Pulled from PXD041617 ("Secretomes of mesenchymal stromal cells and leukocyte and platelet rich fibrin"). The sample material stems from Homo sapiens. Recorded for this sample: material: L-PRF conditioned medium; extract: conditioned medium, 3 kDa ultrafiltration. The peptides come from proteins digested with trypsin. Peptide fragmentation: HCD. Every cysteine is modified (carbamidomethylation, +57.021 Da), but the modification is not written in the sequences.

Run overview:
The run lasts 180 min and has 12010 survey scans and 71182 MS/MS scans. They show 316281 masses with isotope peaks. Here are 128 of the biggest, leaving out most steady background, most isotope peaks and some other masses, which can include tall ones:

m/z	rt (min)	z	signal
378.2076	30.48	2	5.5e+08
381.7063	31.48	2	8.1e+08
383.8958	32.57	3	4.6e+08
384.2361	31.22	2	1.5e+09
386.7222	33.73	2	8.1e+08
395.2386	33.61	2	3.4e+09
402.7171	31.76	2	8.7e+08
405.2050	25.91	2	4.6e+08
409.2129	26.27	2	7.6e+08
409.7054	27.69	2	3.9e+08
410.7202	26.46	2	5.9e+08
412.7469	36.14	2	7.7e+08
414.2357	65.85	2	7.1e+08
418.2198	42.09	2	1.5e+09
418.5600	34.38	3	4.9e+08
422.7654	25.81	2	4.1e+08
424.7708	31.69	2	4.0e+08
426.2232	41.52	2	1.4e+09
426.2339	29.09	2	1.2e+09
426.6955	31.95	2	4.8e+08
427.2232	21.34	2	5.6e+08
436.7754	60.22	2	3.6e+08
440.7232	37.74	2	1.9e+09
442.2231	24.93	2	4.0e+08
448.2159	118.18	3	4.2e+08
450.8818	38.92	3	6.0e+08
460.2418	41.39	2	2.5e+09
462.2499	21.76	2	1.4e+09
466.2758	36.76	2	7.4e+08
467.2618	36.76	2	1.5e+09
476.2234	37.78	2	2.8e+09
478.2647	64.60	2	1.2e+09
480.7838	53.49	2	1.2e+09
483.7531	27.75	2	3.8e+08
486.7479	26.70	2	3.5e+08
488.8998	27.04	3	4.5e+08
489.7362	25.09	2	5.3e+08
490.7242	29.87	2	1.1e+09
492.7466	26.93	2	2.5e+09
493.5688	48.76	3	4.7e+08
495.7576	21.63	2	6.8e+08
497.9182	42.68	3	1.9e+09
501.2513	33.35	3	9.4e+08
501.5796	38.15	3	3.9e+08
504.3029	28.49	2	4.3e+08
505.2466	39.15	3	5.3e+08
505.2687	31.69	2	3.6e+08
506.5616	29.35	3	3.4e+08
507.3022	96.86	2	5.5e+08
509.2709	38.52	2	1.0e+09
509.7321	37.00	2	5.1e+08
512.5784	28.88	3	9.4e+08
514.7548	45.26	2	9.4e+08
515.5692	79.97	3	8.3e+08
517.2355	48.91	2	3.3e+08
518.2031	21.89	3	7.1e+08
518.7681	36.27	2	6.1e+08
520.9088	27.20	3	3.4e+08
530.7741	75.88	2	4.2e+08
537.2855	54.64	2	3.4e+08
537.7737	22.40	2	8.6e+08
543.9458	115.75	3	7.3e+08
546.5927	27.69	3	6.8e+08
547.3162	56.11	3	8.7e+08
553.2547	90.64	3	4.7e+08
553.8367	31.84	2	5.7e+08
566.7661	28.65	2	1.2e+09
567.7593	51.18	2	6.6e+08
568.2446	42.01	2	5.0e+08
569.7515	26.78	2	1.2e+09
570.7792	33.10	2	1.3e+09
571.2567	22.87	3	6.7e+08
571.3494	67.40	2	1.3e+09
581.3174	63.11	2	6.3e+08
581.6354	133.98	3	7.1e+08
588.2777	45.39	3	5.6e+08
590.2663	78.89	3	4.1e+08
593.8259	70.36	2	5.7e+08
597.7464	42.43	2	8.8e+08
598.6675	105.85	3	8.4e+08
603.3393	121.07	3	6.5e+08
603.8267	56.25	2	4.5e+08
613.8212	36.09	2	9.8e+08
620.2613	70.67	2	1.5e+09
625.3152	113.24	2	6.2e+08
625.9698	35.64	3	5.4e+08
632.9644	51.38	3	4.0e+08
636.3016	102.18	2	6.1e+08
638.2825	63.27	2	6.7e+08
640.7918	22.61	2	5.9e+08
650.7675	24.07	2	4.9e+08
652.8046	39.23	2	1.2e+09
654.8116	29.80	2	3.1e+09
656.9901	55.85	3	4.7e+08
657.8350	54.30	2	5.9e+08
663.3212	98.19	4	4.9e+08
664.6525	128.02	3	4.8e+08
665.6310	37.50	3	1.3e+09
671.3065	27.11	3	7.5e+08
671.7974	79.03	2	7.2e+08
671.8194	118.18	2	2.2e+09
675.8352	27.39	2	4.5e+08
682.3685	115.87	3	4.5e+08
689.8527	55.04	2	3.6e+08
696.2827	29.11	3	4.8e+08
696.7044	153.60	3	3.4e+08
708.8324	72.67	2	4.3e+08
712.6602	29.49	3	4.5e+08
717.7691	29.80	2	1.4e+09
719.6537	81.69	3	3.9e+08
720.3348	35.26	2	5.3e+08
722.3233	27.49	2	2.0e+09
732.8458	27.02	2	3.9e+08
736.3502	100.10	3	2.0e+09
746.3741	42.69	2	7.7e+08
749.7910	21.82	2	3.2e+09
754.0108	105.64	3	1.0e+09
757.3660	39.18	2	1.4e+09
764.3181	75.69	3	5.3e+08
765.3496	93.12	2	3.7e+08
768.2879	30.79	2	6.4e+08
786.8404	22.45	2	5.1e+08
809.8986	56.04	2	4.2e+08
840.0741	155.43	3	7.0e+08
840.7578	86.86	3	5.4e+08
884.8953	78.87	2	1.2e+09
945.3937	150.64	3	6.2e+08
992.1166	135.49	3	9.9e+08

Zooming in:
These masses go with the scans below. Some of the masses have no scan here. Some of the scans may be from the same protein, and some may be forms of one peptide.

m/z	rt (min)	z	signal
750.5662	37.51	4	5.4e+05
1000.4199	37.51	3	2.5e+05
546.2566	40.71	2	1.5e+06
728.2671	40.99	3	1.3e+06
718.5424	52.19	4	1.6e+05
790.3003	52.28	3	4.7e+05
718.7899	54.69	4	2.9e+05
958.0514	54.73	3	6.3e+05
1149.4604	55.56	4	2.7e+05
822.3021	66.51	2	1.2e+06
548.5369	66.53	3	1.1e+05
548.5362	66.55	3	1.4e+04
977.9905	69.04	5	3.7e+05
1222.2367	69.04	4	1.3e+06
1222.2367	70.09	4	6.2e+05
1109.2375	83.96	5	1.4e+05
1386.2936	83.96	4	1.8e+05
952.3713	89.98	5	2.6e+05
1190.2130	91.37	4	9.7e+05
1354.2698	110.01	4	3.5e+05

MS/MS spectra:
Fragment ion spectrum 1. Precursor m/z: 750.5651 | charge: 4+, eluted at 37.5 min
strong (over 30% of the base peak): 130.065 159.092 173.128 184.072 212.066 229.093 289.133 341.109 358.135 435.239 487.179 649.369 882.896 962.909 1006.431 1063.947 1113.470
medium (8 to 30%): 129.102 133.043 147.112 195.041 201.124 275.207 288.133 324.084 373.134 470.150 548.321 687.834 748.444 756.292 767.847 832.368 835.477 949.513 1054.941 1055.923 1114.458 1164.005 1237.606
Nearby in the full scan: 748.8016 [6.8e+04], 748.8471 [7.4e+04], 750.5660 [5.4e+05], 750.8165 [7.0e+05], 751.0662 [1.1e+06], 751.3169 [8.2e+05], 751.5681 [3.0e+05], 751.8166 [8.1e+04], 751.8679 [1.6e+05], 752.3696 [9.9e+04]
Rank 1: NNEEWTVDSCTECHCQNSVTICKK (confidence 0.99)
Explained peaks:
129.102: y1-H2O
133.043: C(cam) immonium
147.112: y1
159.092: W immonium
173.128: int(TV-CO)
201.124: int(TV)
212.066: b2-NH3
229.093: b2
275.207: y2
288.133: int(WT)
289.133: int(CK)
341.109: b3-NH3
358.135: b3
373.134: int(NEE)
435.239: y3
470.150: b4-NH3
487.179: b4
548.321: y4
649.369: y5
687.834: y11^2
748.444: y6
756.292: b6-H2O
767.847: y12^2
832.368: y13^2
835.477: y7
882.896: y14^2
949.513: y8
962.909: y15^2
1006.431: y16^2
1054.941: y17-H2O^2
1063.947: y17^2
1113.470: y18^2
1164.005: y19^2
1237.606: y10

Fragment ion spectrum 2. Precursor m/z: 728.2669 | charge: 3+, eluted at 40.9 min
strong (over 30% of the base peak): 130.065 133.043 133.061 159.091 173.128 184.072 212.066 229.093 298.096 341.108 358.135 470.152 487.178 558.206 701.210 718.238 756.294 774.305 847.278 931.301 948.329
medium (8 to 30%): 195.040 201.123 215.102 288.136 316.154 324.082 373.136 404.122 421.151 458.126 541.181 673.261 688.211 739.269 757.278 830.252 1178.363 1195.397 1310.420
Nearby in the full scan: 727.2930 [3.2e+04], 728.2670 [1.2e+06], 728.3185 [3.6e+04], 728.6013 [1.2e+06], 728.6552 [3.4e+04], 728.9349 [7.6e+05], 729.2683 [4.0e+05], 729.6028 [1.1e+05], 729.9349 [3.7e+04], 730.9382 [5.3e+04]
Relative to scan 1, this peptide measures about 816.45 Da lighter. Recurring here: scan 1's b2, b3 and b4. Shifted by that mass: scan 1's y8 to 133.061 (y1 here), y10 to 421.151 (y3 here).
Rank 1: NNEEWTVDSCTECHCQN (confidence 0.99)
Explained peaks:
133.043: C(cam) immonium
133.061: y1
159.091: W immonium
173.128: int(TV-CO)
201.123: int(TV)
212.066: b2-NH3
215.102: int(VD)
229.093: b2
288.136: int(WT)
298.096: int(CH)
341.108: b3-NH3
358.135: b3
373.136: int(NEE)
404.122: y3-NH3
421.151: y3
458.126: int(CHC)
470.152: b4-NH3
487.178: b4
541.181: y4-NH3
558.206: y4
673.261: b5
701.210: y5-NH3
718.238: y5
756.294: b6-H2O
757.278: b6-NH3
774.305: b6
830.252: y6-NH3
847.278: y6
931.301: y7-NH3
948.329: y7
1178.363: y9-NH3
1195.397: y9
1310.420: y10

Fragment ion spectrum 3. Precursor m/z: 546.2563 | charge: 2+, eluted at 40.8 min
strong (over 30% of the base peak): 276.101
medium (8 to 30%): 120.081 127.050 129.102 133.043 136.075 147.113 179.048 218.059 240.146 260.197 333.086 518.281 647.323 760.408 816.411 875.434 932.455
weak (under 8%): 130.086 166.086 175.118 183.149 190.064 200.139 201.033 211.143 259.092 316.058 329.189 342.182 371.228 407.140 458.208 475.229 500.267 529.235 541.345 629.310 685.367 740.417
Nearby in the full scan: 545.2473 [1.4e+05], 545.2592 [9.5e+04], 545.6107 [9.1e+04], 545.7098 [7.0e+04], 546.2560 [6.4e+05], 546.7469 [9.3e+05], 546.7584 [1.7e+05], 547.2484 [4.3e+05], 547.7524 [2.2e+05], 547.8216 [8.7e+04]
Rank 1: KVSCPIMPC (confidence 0.99)
Explained peaks:
133.043: C(cam) immonium
179.048: y1
211.143: b2-NH3
276.101: y2
342.182: int(PIM)
407.140: y3
458.208: b4-NH3
475.229: b4
685.367: b6
816.411: b7

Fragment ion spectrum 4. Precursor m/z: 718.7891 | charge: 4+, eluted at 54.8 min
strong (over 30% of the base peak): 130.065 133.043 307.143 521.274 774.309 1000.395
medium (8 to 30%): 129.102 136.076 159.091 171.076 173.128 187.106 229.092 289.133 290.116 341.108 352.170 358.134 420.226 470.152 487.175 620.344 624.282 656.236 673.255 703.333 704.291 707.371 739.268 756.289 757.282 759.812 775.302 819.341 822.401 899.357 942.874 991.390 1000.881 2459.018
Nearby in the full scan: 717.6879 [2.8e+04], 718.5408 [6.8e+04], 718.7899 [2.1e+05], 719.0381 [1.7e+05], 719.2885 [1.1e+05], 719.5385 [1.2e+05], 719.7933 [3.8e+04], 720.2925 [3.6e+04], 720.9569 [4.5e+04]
Relative to scan 1, the neutral mass is about 127.10 Da lighter. The peaks in common include that scan's b2, b3 and b4. Moved by the same mass, divided by the ion's charge: scan 1's y8 to 822.401 (y7 here), y11^2 to 624.282 (y10^2 here), y12^2 to 704.291 (y11^2 here), y14^2 to 819.341 (y13^2 here), y15^2 to 899.357 (y14^2 here).
Rank 1: NNEEWTVDSCTECHCQN(deam)SVTICK (confidence 0.98)
Explained peaks:
129.102: y1-H2O
133.043: C(cam) immonium
159.091: W immonium
187.106: int(SV)
229.092: b2
289.133: y2-H2O
290.116: y2-NH3
307.143: y2
341.108: b3-NH3
358.134: b3
420.226: y3
470.152: b4-NH3
487.175: b4
521.274: y4
620.344: y5
624.282: y10^2
656.236: b5-NH3
673.255: b5
704.291: y11^2
707.371: y6
756.289: b6-H2O
757.282: b6-NH3
759.812: y12-H2O^2
774.309: b6
819.341: y13^2
822.401: y7
899.357: y14^2
942.874: y15^2
991.390: y16-H2O^2
1000.395: y16^2

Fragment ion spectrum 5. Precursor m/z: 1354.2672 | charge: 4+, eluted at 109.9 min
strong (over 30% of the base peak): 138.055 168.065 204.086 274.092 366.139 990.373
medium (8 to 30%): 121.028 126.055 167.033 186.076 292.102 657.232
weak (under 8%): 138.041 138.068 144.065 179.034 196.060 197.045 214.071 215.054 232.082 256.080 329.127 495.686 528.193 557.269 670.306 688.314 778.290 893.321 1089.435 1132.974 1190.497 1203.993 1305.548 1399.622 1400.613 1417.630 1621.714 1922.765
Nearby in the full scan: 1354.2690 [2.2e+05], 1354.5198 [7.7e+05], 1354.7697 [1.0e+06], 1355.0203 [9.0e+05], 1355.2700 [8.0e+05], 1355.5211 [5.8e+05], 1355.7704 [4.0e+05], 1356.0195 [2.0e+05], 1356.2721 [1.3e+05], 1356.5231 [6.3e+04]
Rank 1: VSCPIMPCSNATVPDGECCPR, glycosylated (about 3007 Da of glycan, composition uncertain) (confidence 0.90)
Explained peaks:
138.055: ox HexNAc fragment
144.065: ox HexNAc fragment
168.065: ox HexNAc-2H2O
186.076: ox HexNAc-H2O
204.086: ox HexNAc
274.092: ox NeuAc-H2O
292.102: ox NeuAc
329.127: b3-H2O
366.139: ox HexHexNAc
495.686: y8^2
528.193: ox Hex2HexNAc
557.269: b5
657.232: ox HexHexNAcNeuAc
670.306: b6-H2O
688.314: b6
778.290: y6
893.321: y7
990.373: y8
1089.435: y9
1190.497: y10
1203.993: Y0^2
1305.548: Y1^2
1399.622: b13-H2O
1400.613: b13-NH3
1417.630: b13

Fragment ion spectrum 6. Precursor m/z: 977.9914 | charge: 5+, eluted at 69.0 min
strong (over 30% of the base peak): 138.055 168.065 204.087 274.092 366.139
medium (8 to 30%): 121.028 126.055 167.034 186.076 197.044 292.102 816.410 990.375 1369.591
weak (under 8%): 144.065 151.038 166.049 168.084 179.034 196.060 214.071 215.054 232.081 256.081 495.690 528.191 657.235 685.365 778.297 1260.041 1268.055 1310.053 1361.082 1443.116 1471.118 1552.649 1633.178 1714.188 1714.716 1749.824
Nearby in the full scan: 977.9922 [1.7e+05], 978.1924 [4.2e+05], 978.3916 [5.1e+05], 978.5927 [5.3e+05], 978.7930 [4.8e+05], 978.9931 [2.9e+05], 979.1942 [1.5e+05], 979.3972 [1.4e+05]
Rank 1: no peptide assigned

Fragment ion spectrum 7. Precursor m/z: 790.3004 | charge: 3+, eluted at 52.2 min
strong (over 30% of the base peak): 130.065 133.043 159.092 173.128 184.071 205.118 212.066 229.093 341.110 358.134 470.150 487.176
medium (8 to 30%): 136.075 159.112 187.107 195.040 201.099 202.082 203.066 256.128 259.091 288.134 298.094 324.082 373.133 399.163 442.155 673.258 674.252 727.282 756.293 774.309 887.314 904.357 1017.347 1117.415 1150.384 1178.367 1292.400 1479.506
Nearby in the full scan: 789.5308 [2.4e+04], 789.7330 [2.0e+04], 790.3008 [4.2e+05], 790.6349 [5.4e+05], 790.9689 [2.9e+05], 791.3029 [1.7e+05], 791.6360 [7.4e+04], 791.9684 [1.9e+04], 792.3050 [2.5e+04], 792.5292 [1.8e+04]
Relative to scan 2, the neutral mass is about 186.10 Da heavier. Shared peaks include scan 2's b2, b3, b4, b5 and b6. Shifted by that mass: scan 2's y5 to 904.357 (y7 here).
Rank 1: NNEEWTVDSCTECHCQNSV (confidence 0.90)
Explained peaks:
133.043: C(cam) immonium
159.092: W immonium
184.071: int(NS-H2O)
187.107: y2-H2O
201.099: a2
202.082: int(NS)
203.066: int(DS)
205.118: y2
212.066: b2-NH3
229.093: b2
259.091: int(EE)
288.134: int(WT)
341.110: b3-NH3
358.134: b3
373.133: int(NEE)
470.150: b4-NH3
487.176: b4
673.258: b5
727.282: y6-NH3
756.293: b6-H2O
774.309: b6
887.314: y7-NH3
904.357: y7
1017.347: b16-NH3^2
1117.415: y9-NH3
1479.506: y12-NH3

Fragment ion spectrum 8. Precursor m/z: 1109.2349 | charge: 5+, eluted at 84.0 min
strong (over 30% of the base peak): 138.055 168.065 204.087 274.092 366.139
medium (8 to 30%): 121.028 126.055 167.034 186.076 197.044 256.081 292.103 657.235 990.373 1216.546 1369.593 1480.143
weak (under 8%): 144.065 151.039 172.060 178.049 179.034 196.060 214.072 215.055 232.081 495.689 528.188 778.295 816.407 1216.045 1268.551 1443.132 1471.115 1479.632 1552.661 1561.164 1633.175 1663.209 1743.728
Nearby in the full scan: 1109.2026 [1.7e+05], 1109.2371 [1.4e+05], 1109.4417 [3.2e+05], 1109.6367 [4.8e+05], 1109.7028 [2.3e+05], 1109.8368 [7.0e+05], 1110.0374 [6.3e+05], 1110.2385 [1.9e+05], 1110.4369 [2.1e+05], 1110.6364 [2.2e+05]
Rank 1: no reliable match

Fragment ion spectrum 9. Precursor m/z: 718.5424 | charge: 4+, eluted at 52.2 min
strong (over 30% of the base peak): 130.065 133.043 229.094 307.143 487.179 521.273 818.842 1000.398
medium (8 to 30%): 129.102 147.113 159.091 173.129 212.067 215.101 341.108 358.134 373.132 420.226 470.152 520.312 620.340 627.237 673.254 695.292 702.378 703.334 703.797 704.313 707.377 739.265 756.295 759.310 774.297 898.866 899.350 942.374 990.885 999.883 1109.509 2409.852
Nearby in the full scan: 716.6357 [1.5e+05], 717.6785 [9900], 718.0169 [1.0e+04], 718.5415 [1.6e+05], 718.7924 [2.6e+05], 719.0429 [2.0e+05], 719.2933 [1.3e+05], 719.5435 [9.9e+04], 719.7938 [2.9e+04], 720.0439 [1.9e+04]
Relative to scan 4, the neutral mass is about 0.99 Da lighter. Shared peaks include that scan's b4, b5, b6, y2, y3, y4, y5 and y6. Moved by the same mass, divided by the ion's charge: that scan's y11^2 to 703.797, y13^2 to 818.842, y14^2 to 898.866, y15^2 to 942.374, y16^2 to 999.883.
Rank 1: NNEEWTVDSCTECHCQNSVTICK (confidence 0.99)
Explained peaks:
129.102: y1-H2O
133.043: C(cam) immonium
147.113: y1
159.091: W immonium
212.067: b2-NH3
215.101: int(VD)
229.094: b2
307.143: y2
341.108: b3-NH3
358.134: b3
373.132: int(NEE)
420.226: y3
470.152: b4-NH3
487.179: b4
521.273: y4
620.340: y5
673.254: b5
695.292: y11-NH3^2
703.797: y11^2
707.377: y6
756.295: b6-H2O
759.310: y12-H2O^2
774.297: b6
818.842: y13^2
898.866: y14^2
942.374: y15^2
990.885: y16-H2O^2
999.883: y16^2
1109.509: y9

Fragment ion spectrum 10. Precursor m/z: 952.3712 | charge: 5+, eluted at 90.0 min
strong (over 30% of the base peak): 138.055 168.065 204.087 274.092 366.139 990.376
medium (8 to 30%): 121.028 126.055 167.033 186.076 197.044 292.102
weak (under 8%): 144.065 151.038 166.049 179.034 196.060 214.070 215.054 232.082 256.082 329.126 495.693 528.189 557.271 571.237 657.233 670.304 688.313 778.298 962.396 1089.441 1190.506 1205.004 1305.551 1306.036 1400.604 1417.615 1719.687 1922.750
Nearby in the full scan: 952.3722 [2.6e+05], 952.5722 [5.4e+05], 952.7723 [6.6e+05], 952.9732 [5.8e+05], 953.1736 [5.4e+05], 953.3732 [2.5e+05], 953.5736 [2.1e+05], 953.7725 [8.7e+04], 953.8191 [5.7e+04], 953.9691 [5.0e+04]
Rank 1: not identified

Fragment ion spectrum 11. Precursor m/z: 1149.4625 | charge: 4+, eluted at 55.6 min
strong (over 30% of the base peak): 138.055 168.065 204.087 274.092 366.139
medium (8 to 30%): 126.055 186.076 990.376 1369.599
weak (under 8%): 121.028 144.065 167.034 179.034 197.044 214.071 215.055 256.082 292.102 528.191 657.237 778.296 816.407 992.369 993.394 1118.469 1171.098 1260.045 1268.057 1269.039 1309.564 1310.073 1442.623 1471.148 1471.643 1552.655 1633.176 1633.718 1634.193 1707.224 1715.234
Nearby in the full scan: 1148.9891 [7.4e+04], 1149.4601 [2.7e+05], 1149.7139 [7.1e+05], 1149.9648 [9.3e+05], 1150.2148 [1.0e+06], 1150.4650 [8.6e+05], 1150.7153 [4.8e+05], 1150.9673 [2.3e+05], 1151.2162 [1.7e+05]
Rank 1: unidentified

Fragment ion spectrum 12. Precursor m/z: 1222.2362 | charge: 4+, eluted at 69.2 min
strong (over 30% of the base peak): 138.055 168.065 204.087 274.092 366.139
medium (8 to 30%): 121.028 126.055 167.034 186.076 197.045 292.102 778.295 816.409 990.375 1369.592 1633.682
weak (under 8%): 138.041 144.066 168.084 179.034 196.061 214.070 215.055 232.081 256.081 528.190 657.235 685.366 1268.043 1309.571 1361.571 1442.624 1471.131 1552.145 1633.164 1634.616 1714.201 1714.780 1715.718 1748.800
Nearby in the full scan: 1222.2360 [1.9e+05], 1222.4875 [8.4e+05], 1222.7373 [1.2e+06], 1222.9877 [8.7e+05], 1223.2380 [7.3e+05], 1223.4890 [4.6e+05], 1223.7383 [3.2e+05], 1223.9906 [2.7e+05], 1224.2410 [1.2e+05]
Rank 1: unassigned

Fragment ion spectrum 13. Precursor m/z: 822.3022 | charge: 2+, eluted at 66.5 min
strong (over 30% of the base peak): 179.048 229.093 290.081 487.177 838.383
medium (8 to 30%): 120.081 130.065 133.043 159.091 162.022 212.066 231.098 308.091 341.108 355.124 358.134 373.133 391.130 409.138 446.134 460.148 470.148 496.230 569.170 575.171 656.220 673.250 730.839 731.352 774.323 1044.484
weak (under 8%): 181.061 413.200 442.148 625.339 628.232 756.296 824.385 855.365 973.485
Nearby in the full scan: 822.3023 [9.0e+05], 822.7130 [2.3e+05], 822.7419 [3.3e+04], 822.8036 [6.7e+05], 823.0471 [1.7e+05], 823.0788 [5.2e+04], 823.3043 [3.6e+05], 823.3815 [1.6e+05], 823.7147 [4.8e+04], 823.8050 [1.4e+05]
Against scan 2, the neutral mass is about 539.19 Da lighter. Shared peaks include scan 2's b2, b3, b4 and b5. Moved by the same mass: scan 2's y5 to 179.048 (y1 here), y6 to 308.091 (y2 here), y7 to 409.138 (y3 here).
Rank 1: NNEEWTVDSCTEC (confidence 0.99)
Explained peaks:
133.043: C(cam) immonium
159.091: W immonium
179.048: y1
212.066: b2-NH3
229.093: b2
231.098: int(TE)
290.081: y2-H2O
308.091: y2
341.108: b3-NH3
355.124: int(NEE-H2O)
358.134: b3
373.133: int(NEE)
391.130: y3-H2O
409.138: y3
470.148: b4-NH3
487.177: b4
569.170: y4
673.250: b5
756.296: b6-H2O
855.365: b7-H2O

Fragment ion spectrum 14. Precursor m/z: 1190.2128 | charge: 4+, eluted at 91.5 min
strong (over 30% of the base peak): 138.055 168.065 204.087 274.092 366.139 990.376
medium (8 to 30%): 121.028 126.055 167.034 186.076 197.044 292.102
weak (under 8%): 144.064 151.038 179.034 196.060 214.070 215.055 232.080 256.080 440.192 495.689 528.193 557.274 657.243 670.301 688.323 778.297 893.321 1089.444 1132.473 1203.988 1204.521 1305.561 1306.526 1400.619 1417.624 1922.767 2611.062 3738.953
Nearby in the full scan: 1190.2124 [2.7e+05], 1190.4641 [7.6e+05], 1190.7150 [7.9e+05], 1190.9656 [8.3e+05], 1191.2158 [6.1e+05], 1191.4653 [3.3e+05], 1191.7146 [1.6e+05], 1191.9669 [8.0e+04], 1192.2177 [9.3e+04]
Rank 1: no peptide assigned

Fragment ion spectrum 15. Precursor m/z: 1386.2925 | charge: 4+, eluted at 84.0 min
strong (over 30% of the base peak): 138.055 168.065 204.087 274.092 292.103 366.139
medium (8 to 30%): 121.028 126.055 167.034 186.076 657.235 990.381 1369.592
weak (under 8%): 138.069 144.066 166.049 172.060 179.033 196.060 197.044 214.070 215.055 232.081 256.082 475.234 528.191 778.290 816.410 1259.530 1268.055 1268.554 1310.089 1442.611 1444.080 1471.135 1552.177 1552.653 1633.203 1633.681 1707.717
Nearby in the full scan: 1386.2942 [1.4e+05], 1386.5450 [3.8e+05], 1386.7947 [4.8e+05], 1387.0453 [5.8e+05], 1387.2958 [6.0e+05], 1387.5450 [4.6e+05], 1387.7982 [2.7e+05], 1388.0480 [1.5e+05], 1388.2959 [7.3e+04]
Rank 1: no reliable match

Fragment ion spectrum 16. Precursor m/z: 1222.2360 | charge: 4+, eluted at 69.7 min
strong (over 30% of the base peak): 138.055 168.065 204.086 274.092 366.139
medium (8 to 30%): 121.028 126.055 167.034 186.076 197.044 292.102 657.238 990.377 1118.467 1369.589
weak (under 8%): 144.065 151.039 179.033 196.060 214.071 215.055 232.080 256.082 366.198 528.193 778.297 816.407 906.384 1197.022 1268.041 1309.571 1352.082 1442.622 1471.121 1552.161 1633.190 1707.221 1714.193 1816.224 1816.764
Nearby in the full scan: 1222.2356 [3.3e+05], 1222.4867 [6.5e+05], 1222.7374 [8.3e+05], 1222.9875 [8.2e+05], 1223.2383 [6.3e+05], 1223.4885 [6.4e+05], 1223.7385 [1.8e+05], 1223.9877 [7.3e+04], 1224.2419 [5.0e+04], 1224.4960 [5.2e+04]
Rank 1: no reliable match

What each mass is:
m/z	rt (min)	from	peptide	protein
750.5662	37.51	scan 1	NNEEWTVDSCTECHCQNSVTICKK	THBS1
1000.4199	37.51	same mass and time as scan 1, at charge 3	NNEEWTVDSCTECHCQNSVTICKK	THBS1
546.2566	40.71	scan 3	KVSCPIMPC	THBS1
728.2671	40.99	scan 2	NNEEWTVDSCTECHCQN	THBS1
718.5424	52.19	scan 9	NNEEWTVDSCTECHCQNSVTICK	THBS1
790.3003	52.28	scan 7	NNEEWTVDSCTECHCQNSV	THBS1
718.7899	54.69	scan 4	NNEEWTVDSCTECHCQN(deam)SVTICK	THBS1
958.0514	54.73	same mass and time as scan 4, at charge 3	NNEEWTVDSCTECHCQN(deam)SVTICK	THBS1
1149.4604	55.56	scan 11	unknown	-
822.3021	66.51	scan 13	NNEEWTVDSCTEC	THBS1
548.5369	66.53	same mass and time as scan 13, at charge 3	NNEEWTVDSCTEC	THBS1
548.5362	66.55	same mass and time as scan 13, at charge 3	NNEEWTVDSCTEC	THBS1
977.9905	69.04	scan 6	unknown	-
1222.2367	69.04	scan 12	unknown	-
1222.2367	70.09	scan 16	unknown	-
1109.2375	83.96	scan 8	unknown	-
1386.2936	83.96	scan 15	unknown	-
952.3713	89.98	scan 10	unknown	-
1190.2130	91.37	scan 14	unknown	-
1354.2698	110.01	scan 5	VSCPIMPCSNATVPDGECCPR, glycosylated (about 3007 Da of glycan, composition uncertain)	THBS1

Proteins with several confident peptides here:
- Scans 1, 2, 3, 4, 5, 7, 9 and 13: 7 peptides of Thrombospondin-1 (THBS1, P07996). These scans cover residues 327-371 of its 1170 residues.